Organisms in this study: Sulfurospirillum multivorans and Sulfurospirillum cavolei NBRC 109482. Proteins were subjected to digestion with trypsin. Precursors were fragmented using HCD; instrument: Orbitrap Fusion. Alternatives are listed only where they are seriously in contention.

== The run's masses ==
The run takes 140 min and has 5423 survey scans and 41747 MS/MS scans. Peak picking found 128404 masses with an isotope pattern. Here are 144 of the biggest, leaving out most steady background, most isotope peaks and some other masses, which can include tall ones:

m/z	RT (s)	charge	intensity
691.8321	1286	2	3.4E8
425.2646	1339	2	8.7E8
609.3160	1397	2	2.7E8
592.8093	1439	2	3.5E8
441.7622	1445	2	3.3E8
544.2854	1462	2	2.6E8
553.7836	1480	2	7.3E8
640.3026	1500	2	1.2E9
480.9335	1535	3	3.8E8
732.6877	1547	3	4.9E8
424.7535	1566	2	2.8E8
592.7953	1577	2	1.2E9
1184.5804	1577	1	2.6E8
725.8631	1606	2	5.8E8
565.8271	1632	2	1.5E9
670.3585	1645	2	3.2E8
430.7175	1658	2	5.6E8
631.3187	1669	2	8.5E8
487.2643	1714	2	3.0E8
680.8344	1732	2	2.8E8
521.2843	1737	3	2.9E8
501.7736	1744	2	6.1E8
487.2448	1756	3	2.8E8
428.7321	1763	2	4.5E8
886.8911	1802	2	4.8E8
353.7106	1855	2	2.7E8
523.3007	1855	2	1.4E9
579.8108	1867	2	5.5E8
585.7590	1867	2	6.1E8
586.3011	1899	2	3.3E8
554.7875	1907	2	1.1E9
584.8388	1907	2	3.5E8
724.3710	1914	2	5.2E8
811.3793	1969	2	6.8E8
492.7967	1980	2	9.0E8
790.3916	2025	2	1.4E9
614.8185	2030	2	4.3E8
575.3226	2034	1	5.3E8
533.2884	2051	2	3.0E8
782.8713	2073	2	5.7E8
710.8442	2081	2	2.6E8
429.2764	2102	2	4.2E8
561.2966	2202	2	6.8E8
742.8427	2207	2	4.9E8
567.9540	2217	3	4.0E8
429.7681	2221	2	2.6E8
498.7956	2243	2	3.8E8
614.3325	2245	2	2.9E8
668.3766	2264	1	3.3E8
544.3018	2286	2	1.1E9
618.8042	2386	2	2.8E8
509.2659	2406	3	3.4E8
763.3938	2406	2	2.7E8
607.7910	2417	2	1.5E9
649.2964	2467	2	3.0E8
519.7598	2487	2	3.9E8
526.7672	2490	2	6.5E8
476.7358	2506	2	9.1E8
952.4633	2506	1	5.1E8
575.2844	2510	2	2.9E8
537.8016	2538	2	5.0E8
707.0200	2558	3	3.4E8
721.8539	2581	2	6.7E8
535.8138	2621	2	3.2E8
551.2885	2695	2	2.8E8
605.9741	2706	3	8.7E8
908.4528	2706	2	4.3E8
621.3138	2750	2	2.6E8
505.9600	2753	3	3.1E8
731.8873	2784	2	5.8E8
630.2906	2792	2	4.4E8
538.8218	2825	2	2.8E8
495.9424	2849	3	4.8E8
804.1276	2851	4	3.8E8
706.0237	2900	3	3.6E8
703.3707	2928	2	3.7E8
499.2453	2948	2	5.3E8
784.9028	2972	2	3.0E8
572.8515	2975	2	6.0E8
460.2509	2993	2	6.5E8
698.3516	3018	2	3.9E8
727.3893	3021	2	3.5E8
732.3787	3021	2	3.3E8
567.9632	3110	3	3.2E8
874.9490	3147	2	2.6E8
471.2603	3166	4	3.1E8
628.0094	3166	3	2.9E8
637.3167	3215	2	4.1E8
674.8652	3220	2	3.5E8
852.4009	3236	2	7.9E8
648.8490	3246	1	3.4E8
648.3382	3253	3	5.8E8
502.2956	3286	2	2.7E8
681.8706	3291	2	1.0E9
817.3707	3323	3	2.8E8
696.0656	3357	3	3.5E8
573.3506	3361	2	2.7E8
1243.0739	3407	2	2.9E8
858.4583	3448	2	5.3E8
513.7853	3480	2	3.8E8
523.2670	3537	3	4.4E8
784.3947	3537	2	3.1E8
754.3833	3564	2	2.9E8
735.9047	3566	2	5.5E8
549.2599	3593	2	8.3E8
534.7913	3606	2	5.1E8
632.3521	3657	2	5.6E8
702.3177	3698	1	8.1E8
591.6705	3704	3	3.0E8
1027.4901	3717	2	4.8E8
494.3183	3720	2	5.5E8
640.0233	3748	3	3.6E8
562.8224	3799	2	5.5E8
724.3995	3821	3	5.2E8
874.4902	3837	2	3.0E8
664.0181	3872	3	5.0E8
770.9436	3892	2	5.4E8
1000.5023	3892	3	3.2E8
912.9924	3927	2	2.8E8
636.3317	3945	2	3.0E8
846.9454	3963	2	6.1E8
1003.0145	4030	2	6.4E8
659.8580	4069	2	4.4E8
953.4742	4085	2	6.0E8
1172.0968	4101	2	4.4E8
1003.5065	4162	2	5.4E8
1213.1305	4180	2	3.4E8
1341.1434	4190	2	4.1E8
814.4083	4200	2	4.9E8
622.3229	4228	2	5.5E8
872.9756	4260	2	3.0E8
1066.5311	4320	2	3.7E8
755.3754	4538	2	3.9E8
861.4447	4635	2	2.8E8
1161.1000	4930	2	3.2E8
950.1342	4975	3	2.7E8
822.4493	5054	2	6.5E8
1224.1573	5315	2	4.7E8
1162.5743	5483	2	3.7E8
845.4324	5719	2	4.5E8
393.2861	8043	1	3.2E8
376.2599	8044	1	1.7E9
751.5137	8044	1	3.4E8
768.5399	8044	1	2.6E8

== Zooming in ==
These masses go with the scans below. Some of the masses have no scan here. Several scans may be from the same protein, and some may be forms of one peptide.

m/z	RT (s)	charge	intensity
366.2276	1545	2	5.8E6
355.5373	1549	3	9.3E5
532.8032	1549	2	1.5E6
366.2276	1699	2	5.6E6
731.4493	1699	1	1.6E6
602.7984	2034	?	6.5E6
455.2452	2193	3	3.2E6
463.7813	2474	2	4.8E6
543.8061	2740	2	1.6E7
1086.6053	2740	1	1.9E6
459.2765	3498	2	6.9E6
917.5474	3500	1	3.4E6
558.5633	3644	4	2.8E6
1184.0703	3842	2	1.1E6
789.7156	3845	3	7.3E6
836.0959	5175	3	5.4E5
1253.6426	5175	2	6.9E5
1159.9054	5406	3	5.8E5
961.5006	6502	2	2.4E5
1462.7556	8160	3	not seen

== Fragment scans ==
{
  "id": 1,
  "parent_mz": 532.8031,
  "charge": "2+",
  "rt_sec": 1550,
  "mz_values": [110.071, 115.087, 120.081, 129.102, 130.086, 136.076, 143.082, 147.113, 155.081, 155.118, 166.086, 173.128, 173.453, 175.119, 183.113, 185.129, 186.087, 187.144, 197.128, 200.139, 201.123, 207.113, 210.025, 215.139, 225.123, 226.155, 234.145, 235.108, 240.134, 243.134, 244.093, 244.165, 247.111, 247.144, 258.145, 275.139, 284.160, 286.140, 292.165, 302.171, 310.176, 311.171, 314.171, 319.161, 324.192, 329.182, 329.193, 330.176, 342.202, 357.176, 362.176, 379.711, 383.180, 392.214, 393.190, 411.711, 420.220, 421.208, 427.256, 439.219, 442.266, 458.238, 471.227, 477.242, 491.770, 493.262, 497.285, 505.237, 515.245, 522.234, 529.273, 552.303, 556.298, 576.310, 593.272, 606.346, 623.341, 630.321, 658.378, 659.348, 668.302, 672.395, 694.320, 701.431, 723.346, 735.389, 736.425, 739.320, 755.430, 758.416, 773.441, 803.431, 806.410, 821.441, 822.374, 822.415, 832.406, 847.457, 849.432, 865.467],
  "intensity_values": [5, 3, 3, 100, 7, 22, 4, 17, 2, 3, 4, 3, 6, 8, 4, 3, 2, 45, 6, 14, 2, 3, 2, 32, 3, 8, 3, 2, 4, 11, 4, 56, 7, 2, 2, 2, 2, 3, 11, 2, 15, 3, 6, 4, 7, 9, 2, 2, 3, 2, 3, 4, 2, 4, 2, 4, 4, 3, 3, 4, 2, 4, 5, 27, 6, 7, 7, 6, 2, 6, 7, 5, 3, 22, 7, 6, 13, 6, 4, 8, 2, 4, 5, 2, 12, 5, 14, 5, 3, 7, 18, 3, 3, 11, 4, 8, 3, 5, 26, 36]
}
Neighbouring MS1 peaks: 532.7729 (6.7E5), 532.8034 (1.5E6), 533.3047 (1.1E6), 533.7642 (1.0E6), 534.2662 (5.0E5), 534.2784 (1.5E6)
Peak identities:
147.113,y1
310.176,y2
439.219,y3
552.303,y4
623.341,y5
736.425,y6
865.467,y7
497.285,y8^2+
200.139,b2
329.182,b3
442.266,b4
755.430,b7
129.102,y1-H2O
130.086,y1-NH3
292.165,y2-H2O
421.208,y3-H2O
847.457,y7-H2O
183.113,b2-NH3
311.171,b3-H2O
314.171,int. EIA
427.256,int. EIAL
136.076,immonium Y
Hits:
1) AKEIALEYK, 99%

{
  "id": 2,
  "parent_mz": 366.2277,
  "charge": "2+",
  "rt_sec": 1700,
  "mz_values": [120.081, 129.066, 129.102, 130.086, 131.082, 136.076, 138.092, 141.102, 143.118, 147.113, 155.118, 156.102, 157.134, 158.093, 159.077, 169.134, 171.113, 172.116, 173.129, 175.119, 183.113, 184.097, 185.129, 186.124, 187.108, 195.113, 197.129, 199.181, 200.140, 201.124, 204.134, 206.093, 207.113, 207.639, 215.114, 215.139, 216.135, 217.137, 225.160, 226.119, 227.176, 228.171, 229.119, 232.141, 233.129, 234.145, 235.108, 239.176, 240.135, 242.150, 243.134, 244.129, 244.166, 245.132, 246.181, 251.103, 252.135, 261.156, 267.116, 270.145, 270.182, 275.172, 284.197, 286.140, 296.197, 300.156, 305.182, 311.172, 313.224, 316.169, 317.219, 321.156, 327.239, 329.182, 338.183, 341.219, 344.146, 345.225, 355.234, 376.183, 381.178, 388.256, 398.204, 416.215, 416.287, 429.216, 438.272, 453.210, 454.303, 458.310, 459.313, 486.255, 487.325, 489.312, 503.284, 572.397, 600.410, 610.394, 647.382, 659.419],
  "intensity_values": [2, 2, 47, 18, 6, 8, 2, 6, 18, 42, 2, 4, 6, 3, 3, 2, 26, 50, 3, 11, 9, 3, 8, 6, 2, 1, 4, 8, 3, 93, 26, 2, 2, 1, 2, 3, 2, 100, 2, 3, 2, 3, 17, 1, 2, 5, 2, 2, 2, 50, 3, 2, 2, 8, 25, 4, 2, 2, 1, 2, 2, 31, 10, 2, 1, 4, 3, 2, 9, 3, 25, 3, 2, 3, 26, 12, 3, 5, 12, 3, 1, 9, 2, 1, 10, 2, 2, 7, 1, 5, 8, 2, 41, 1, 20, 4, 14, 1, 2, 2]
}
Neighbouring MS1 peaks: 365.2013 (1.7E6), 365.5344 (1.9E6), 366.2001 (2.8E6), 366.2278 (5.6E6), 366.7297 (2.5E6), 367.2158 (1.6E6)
Peak identities:
147.113,y1
246.181,y2
317.219,y3
416.287,y4
487.325,y5
244.166,y5^2+
600.410,y6
245.132,b2
316.169,b3
129.102,y1-H2O
130.086,y1-NH3
228.171,y2-H2O
217.137,a2
242.150,int. AVA
270.182,int. VAV
284.197,int. IAV
341.219,int. AVAV
355.234,int. IAVA
Hits:
1) MIAVAVK, 99%

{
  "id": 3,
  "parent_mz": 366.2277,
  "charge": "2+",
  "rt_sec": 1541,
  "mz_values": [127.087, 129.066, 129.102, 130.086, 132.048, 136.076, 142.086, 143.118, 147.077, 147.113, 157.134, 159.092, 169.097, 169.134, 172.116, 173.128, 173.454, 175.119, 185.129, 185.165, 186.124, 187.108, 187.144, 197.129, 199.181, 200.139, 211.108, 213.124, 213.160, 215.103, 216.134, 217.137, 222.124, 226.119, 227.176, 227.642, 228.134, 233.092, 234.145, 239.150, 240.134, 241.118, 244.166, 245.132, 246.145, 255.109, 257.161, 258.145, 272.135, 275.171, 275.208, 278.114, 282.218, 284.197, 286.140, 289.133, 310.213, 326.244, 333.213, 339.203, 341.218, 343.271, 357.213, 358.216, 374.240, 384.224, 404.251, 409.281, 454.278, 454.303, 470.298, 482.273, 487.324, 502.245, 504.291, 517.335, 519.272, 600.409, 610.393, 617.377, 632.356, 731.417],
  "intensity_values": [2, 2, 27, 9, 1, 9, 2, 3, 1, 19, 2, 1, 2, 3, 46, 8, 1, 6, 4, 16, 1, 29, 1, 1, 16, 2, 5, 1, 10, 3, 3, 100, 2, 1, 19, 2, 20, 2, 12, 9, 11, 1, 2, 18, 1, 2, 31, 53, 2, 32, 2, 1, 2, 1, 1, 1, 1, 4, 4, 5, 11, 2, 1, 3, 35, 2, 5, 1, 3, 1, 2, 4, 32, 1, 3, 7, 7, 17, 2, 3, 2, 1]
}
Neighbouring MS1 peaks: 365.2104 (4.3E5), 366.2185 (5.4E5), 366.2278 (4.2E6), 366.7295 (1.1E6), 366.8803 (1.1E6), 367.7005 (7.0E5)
The same precursor as scan 2, but 3 min earlier. Shared peaks include scan 2's b2, y1, y5, y5^2+ and y6.
Peak identities:
147.113,y1
487.324,y5
244.166,y5^2+
600.409,y6
245.132,b2
129.102,y1-H2O
130.086,y1-NH3
470.298,y5-NH3
217.137,a2
284.197,int. IAV
341.218,int. AVAV
Hits:
1) MIAVAVK, 70%

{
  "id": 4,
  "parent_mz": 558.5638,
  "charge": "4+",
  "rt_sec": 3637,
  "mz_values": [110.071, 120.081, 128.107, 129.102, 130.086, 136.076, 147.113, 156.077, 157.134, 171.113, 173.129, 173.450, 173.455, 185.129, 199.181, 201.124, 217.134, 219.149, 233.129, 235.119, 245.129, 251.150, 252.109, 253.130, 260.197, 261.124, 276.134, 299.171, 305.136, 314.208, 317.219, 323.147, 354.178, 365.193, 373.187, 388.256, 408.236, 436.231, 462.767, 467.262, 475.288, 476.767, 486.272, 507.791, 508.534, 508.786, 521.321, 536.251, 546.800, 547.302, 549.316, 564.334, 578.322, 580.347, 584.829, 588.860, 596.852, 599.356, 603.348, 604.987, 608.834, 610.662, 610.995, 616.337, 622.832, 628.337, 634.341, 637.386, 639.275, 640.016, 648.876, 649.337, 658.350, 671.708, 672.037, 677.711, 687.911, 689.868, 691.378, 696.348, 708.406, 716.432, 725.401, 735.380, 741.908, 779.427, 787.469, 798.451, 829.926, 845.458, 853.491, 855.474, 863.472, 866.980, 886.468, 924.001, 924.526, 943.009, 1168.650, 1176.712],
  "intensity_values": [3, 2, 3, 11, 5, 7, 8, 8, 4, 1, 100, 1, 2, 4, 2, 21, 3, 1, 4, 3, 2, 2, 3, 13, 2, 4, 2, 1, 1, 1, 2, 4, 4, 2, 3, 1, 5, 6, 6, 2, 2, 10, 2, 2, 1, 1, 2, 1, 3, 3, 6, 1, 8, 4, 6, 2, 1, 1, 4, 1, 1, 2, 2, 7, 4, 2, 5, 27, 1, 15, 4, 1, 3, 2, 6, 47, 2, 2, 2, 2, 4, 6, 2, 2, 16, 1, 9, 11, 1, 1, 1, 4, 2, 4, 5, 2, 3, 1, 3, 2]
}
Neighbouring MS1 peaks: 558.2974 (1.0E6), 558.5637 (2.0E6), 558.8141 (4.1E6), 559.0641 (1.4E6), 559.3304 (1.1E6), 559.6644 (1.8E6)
Peak identities:
147.113,y1
260.197,y2
317.219,y3
388.256,y4
475.288,y5
603.348,y6
716.432,y7
787.469,y8
924.526,y9
462.767,y9^2+
1168.650,y11
584.829,y11^2+
648.876,y12^2+
741.908,y14^2+
798.451,y15^2+
866.980,y16^2+
578.322,y16^3+
924.001,y17^2+
616.337,y17^3+
640.016,y18^3+
677.711,y19^3+
508.534,y19^4+
201.124,b2
314.208,b3
129.102,y1-H2O
130.086,y1-NH3
173.129,a2
157.134,int. IA-CO
171.113,int. LG
185.129,int. IA
217.134,int. PF-CO
245.129,int. PF
251.150,int. HL
252.109,int. NH
299.171,int. IAN
323.147,int. ANH
365.193,int. NHL
436.231,int. IANH
110.071,immonium H
120.081,immonium F
508.786,y19^4+ isotope
Hits:
1) SIIANHLGEKPFHALQSAGIK, 99%

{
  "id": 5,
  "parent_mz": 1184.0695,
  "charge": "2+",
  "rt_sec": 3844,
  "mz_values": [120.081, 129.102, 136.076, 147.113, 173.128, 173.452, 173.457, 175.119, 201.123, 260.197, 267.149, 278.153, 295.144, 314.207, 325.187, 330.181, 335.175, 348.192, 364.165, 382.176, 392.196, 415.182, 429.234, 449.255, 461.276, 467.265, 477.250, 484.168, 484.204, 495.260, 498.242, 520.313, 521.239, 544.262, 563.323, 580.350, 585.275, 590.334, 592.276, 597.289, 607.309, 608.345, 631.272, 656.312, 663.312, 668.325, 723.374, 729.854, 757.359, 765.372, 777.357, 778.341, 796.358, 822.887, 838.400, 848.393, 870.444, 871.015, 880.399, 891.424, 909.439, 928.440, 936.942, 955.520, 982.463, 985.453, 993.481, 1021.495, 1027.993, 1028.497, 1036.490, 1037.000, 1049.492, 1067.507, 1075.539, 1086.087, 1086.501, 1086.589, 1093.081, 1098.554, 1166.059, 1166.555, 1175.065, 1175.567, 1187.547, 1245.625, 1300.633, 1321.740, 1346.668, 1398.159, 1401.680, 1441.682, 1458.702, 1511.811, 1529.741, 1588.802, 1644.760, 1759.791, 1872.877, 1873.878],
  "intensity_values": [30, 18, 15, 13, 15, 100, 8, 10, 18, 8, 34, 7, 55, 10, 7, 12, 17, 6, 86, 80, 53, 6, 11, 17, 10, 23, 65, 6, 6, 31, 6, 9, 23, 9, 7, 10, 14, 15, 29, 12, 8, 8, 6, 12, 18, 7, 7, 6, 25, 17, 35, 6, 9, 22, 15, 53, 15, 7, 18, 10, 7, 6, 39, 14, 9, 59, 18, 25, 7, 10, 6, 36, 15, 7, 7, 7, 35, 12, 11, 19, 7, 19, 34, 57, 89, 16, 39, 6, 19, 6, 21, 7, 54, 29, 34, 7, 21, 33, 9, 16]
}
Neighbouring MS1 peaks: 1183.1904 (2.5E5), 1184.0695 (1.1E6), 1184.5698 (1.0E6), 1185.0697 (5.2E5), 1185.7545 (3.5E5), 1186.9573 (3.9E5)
Peak identities:
147.113,y1
278.153,y2
335.175,y3
392.196,y4
521.239,y5
592.276,y6
663.312,y7
777.357,y8
848.393,y9
985.453,y10
1086.501,y11
1187.547,y12
1300.633,y13
1401.680,y14
1458.702,y15
729.854,y15^2+
1529.741,y16
765.372,y16^2+
1644.760,y17
822.887,y17^2+
1759.791,y18
880.399,y18^2+
1872.877,y19
936.942,y19^2+
993.481,y20^2+
1037.000,y21^2+
295.144,b2
382.176,b3
495.260,b4
608.345,b5
723.374,b6
838.400,b7
909.439,b8
1067.507,b10
129.102,y1-H2O
585.275,y12-H2O^2+
1441.682,y15-NH3
1027.993,y21-H2O^2+
364.165,b3-H2O
477.250,b4-H2O
590.334,b5-H2O
891.424,b8-H2O
1049.492,b10-H2O
1036.490,b21-H2O^2+
267.149,a2
467.265,a4
580.350,a5
1175.065,precursor-H2O^2+
173.128,int. SI-CO
201.123,int. SI
314.207,int. SII
330.181,int. FSI-H2O
348.192,int. FSI
415.182,int. IDDA
429.234,int. SIID
461.276,int. FSII
120.081,immonium F
1028.497,y21-H2O^2+ isotope
1175.567,precursor-H2O^2+ isotope
1873.878,y19 isotope
Hits:
1) FFSIIDDAGTITTHANAAEGGMK, 99%

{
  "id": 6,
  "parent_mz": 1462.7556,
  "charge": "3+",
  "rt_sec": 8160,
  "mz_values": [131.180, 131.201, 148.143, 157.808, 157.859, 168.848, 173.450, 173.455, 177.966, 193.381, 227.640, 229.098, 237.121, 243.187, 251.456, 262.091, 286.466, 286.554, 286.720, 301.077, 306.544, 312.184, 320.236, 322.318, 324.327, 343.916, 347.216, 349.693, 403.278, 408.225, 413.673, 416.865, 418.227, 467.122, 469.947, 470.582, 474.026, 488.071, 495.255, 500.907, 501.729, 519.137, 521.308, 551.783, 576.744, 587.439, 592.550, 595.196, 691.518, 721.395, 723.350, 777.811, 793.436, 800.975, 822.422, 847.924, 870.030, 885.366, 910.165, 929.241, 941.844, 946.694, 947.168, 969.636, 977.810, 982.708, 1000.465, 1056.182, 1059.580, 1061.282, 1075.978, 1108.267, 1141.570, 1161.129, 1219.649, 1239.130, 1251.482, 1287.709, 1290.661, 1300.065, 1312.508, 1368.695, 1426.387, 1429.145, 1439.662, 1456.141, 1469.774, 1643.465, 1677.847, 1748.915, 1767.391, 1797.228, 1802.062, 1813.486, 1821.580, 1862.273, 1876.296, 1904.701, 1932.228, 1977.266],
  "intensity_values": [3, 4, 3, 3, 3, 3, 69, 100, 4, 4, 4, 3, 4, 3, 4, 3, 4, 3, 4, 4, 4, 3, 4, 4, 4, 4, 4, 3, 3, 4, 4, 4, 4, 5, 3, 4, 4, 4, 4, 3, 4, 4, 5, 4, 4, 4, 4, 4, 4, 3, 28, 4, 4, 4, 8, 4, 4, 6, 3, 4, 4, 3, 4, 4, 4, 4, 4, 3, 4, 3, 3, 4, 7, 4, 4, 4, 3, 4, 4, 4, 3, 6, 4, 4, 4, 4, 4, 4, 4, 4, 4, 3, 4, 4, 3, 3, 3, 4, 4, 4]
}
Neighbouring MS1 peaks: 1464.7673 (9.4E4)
Peak identities: none
Hits: unidentified

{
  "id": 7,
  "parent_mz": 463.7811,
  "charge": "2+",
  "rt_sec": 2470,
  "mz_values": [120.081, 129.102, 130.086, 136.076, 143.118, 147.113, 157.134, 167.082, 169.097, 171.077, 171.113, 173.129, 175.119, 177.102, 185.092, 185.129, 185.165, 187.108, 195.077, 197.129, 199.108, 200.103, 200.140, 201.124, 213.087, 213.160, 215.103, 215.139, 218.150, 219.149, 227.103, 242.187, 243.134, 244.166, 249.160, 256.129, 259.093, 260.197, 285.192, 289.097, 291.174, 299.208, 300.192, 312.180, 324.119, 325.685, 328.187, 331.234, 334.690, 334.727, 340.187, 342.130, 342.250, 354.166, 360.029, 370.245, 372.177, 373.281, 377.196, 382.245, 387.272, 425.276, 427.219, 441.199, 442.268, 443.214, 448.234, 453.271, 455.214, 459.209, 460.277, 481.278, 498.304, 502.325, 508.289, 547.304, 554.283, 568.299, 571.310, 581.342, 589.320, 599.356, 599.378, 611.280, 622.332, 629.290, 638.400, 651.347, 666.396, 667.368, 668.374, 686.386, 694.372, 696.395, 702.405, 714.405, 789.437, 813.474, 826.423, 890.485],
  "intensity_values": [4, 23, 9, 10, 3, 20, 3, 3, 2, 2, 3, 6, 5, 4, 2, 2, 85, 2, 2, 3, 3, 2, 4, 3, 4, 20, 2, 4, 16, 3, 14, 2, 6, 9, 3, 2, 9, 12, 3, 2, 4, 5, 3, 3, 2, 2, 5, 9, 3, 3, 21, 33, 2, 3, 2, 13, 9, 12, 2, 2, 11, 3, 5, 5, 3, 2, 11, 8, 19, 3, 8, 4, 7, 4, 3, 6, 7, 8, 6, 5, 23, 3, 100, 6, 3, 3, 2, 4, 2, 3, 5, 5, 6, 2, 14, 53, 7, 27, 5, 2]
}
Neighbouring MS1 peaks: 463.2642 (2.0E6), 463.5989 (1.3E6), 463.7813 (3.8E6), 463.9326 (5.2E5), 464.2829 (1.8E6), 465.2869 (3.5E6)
Peak identities:
147.113,y1
260.197,y2
373.281,y3
502.325,y4
599.378,y5
300.192,y5^2+
714.405,y6
813.474,y7
213.160,b2
328.187,b3
554.283,b5
667.368,b6
129.102,y1-H2O
130.086,y1-NH3
242.187,y2-H2O
696.395,y6-H2O
185.165,a2
185.092,int. DP-CO
187.108,int. VD-CO
199.108,int. PE-CO
213.087,int. DP
215.103,int. VD
215.139,int. EI-CO
227.103,int. PE
243.134,int. EI
324.119,int. DPE-H2O
340.187,int. PEI
342.130,int. DPE
441.199,int. VDPE
453.271,int. PEIL
455.214,int. DPEI
Hits:
1) IVDPEILK, 99%

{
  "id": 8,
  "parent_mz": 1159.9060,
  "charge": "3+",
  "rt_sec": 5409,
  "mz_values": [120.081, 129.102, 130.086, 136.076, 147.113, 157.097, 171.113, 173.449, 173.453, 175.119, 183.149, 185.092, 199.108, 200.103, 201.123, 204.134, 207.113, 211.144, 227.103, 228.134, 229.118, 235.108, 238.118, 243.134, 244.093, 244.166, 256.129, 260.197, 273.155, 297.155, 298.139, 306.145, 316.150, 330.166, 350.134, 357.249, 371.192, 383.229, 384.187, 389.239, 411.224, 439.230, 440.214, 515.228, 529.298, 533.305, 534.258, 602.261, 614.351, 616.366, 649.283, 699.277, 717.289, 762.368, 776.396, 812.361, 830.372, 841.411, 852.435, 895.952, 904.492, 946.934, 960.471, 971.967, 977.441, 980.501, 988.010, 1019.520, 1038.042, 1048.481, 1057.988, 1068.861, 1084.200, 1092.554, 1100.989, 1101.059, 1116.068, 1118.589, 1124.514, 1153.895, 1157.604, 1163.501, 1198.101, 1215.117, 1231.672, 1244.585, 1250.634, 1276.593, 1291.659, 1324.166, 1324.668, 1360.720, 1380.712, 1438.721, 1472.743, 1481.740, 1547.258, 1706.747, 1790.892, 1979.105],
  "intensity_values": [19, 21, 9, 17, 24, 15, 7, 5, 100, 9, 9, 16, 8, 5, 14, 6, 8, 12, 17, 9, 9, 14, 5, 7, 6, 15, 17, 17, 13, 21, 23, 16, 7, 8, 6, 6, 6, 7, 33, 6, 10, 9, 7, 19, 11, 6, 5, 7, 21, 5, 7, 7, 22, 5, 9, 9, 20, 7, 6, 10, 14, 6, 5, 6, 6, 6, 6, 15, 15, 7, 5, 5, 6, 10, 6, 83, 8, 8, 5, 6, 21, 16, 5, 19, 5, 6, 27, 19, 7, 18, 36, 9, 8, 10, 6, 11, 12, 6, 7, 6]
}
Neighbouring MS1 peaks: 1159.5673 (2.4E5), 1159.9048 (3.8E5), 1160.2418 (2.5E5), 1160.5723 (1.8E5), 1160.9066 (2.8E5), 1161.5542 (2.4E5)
Peak identities:
147.113,y1
260.197,y2
389.239,y3
616.366,y5
776.396,y6
904.492,y7
1019.520,y8
1118.589,y9
1231.672,y10
1360.720,y11
852.435,y14^2+
1790.892,y15
895.952,y15^2+
988.010,y17^2+
1101.059,y19^2+
1157.604,y20^2+
1215.117,y21^2+
1250.634,y22^2+
1324.166,y23^2+
1380.712,y24^2+
1481.740,y26^2+
1547.258,y27^2+
185.092,b2
256.129,b3
384.187,b4
515.228,b5
602.261,b6
717.289,b7
830.372,b8
977.441,b9
1048.481,b10
1163.501,b11
1276.593,b12
129.102,y1-H2O
130.086,y1-NH3
1092.554,y19-NH3^2+
1472.743,y26-H2O^2+
238.118,b3-H2O
699.277,b7-H2O
812.361,b8-H2O
157.097,a2
228.134,a3
1153.895,precursor-NH3^3+
183.149,int. IP-CO
199.108,int. PE-CO
200.103,int. AQ
201.123,int. IS
211.144,int. IP
227.103,int. PE
229.118,int. DL
243.134,int. EI
297.155,int. PAQ
298.139,int. PEA
316.150,int. SDL
371.192,int. QEI
411.224,int. IPEA
120.081,immonium F
1324.668,y23^2+ isotope
Hits:
1) SPAQMSDLFADIPEAISNTQEIVDKC(cam)NLEIK isolated at M+1, 98%

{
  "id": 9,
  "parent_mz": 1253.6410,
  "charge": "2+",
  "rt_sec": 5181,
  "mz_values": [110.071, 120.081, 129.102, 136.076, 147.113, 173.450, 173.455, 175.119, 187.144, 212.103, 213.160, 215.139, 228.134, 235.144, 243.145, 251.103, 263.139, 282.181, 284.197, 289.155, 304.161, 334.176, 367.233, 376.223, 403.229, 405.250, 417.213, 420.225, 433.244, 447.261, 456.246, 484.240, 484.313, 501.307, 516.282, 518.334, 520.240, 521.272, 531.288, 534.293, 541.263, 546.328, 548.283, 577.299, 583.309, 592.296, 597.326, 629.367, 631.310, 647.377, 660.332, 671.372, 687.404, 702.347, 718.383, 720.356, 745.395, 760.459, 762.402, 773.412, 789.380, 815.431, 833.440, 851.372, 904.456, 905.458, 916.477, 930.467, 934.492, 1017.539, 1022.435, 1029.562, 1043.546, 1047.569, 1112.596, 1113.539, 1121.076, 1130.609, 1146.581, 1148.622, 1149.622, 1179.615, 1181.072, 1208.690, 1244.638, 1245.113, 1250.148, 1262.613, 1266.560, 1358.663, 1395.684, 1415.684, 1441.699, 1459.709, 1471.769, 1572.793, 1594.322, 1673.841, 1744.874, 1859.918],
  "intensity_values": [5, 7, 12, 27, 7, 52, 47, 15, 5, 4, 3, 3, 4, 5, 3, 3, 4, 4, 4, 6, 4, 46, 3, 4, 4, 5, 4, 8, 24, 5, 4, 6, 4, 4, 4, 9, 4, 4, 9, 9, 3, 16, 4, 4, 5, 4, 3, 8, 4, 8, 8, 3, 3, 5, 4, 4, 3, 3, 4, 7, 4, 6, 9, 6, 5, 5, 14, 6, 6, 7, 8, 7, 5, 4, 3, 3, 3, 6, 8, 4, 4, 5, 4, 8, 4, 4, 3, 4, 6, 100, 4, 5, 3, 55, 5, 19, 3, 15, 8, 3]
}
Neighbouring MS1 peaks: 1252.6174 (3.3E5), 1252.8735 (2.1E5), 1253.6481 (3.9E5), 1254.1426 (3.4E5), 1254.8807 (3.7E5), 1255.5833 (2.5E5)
Peak identities:
175.119,y1
304.161,y2
403.229,y3
531.288,y4
660.332,y5
773.412,y6
904.456,y7
1017.539,y8
1146.581,y9
1358.663,y11
1459.709,y12
1572.793,y13
1673.841,y14
1744.874,y15
1859.918,y16
334.176,b3
433.244,b4
546.328,b5
647.377,b6
762.402,b7
833.440,b8
934.492,b9
1047.569,b10
1148.622,b11
1441.699,y12-H2O
629.367,b6-H2O
815.431,b8-H2O
916.477,b9-H2O
1029.562,b10-H2O
1130.609,b11-H2O
405.250,a4
518.334,a5
1244.638,precursor-H2O^2+
187.144,int. LT-CO
213.160,int. VL
215.139,int. LT
228.134,int. QV
235.144,int. YV-CO
263.139,int. YV
376.223,int. LYV
136.076,immonium Y
905.458,y7 isotope
1149.622,b11 isotope
Hits:
1) GLYVLTDATLTPDEIMLEQVER, 99%

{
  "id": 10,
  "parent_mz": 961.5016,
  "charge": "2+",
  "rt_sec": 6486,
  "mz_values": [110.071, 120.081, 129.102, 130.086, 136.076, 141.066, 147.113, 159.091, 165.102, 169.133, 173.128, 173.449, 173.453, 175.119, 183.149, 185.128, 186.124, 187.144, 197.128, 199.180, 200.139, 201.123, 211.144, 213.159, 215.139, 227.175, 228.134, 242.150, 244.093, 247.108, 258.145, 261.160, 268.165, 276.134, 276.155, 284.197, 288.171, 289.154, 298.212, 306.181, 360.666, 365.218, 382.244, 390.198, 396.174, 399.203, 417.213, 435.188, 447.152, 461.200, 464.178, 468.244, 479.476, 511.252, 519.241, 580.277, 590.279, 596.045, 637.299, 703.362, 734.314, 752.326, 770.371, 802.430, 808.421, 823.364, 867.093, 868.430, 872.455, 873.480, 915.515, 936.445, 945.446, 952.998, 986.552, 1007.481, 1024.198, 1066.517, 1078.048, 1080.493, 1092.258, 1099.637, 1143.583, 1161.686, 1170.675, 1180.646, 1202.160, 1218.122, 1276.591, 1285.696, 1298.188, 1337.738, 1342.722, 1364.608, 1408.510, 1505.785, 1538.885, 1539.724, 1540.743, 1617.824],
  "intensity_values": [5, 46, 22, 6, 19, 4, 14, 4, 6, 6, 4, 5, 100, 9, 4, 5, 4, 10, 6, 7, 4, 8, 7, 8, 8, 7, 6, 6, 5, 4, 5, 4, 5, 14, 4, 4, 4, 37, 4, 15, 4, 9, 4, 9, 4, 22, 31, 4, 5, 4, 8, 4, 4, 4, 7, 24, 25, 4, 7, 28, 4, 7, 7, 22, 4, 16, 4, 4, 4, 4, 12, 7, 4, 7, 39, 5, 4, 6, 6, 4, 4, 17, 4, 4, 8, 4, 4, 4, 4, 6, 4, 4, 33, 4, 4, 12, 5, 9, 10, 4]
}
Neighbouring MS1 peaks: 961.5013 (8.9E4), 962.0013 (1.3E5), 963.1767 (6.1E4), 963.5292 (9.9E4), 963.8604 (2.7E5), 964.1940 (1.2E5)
Peak identities: none
Hits: none found

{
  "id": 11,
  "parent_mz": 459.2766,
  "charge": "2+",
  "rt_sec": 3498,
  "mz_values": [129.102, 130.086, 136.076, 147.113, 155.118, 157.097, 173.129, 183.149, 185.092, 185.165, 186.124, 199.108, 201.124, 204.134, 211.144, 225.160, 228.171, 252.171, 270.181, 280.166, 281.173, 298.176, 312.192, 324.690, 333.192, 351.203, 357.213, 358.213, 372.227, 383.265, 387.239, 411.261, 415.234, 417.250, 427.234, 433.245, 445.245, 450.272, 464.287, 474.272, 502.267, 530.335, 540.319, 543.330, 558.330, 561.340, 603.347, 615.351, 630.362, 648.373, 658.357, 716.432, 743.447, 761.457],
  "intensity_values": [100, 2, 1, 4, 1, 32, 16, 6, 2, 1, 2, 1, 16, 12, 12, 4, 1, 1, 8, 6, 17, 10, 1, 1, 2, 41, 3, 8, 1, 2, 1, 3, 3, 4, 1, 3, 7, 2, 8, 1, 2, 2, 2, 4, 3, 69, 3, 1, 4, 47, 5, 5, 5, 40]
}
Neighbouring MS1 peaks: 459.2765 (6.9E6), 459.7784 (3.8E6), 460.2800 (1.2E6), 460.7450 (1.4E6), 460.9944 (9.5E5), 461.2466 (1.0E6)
Peak identities:
147.113,y1
204.134,y2
351.203,y3
464.287,y4
561.340,y5
281.173,y5^2+
648.373,y6
324.690,y6^2+
761.457,y7
157.097,b2
270.181,b3
357.213,b4
130.086,y1-NH3
186.124,y2-H2O
333.192,y3-H2O
630.362,y6-H2O
743.447,y7-H2O
372.227,y7-H2O^2+
252.171,b3-H2O
129.102,a2
450.272,precursor-H2O^2+
173.129,int. LS-CO
183.149,int. PL-CO
185.092,int. SP
201.124,int. LS
211.144,int. PL
280.166,int. LSP-H2O
298.176,int. LSP
358.213,int. PLF
411.261,int. LSPL
415.234,int. PLFG
445.245,int. SPLF
Hits:
1) GVLSPLFGK, 99%

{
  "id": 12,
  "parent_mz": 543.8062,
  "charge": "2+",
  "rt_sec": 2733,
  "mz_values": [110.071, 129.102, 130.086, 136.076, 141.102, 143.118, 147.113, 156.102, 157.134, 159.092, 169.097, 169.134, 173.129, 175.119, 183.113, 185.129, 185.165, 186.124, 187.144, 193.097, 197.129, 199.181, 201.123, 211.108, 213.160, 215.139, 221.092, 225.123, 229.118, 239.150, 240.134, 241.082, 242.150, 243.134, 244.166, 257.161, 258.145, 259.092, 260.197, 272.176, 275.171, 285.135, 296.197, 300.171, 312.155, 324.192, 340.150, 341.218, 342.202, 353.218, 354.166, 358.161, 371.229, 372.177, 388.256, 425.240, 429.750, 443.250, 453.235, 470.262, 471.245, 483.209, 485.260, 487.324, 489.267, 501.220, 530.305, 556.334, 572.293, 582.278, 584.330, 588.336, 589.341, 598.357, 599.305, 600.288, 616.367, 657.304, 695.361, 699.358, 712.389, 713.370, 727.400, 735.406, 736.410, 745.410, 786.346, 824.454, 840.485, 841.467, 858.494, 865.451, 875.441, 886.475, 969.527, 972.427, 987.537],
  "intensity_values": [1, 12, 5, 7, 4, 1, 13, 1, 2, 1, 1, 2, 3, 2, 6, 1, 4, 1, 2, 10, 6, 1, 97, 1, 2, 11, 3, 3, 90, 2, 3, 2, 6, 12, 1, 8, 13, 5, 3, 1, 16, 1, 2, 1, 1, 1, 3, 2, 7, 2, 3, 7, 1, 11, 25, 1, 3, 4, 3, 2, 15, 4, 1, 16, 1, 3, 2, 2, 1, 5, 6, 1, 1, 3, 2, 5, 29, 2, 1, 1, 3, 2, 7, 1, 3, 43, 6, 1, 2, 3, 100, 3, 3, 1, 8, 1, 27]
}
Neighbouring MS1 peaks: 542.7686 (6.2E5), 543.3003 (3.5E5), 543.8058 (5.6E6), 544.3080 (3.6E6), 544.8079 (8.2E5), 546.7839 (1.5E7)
Peak identities:
147.113,y1
275.171,y2
388.256,y3
487.324,y4
244.166,y4^2+
616.367,y5
745.410,y6
858.494,y7
429.750,y7^2+
987.537,y8
229.118,b2
342.202,b3
471.245,b4
600.288,b5
699.358,b6
129.102,y1-H2O
130.086,y1-NH3
257.161,y2-H2O
258.145,y2-NH3
371.229,y3-NH3
598.357,y5-H2O
300.171,y5-NH3^2+
727.400,y6-H2O
840.485,y7-H2O
841.467,y7-NH3
969.527,y8-H2O
211.108,b2-H2O
324.192,b3-H2O
453.235,b4-H2O
582.278,b5-H2O
201.123,a2
443.250,a4
572.293,a5
185.165,int. VL-CO
213.160,int. VL
215.139,int. EL-CO
225.123,int. EL-H2O
241.082,int. EE-H2O
242.150,int. LQ
243.134,int. EL
259.092,int. EE
340.150,int. EEV-H2O
341.218,int. VLQ
354.166,int. ELE-H2O
358.161,int. EEV
372.177,int. ELE
470.262,int. EVLQ
501.220,int. ELEE
Hits:
1) VELEEVLQK, 99%

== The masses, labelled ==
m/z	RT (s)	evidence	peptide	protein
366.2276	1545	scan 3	MIAVAVK (uncertain)	NifX_NifB superfamily domain-containing protein (A0AA86ANL1), if the peptide is right
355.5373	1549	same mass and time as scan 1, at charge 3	AKEIALEYK	dnaE
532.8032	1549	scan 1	AKEIALEYK	dnaE
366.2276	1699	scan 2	MIAVAVK	NifX_NifB superfamily domain-containing protein (A0AA86ANL1)
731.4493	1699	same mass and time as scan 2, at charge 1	MIAVAVK	NifX_NifB superfamily domain-containing protein (A0AA86ANL1)
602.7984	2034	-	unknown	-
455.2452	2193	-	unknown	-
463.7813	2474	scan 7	IVDPEILK	thiE
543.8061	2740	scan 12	VELEEVLQK	NifX_NifB superfamily domain-containing protein (A0AA86ANL1)
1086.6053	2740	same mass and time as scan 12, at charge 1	VELEEVLQK	NifX_NifB superfamily domain-containing protein (A0AA86ANL1)
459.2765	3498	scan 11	GVLSPLFGK	NifX_NifB superfamily domain-containing protein (A0AA86ANL1)
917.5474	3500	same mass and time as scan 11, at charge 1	GVLSPLFGK	NifX_NifB superfamily domain-containing protein (A0AA86ANL1)
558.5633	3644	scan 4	SIIANHLGEKPFHALQSAGIK	NifX_NifB superfamily domain-containing protein (A0AA86ANL1)
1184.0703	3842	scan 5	FFSIIDDAGTITTHANAAEGGMK	NifX_NifB superfamily domain-containing protein (A0AA86ANL1)
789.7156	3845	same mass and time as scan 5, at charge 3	FFSIIDDAGTITTHANAAEGGMK	NifX_NifB superfamily domain-containing protein (A0AA86ANL1)
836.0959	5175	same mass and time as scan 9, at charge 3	GLYVLTDATLTPDEIMLEQVER	thiE
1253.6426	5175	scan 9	GLYVLTDATLTPDEIMLEQVER	thiE
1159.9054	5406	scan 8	SPAQMSDLFADIPEAISNTQEIVDKC(cam)NLEIK isolated at M+1	dnaE
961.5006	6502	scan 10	unknown	-
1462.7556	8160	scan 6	unknown	-

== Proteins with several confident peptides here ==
- Scans 1 and 8: 2 peptides of DNA polymerase III subunit alpha (dnaE, A0AA86AMB4). These scans cover residues 165-173 and 256-286 of its 1182 residues.
- Scans 2, 4, 5, 11 and 12: 5 peptides of NifX_NifB superfamily domain-containing protein (SMUL_2808, A0AA86ANL1). These scans cover residues 1-7, 13-21, 24-46, 58-78 and 87-95 of its 166 residues. Scan 3 may belong here too.
- Scans 7 and 9: 2 peptides of Thiamine-phosphate synthase (thiE, A0AA86DXQ0). These scans cover residues 9-30 and 146-153 of its 214 residues.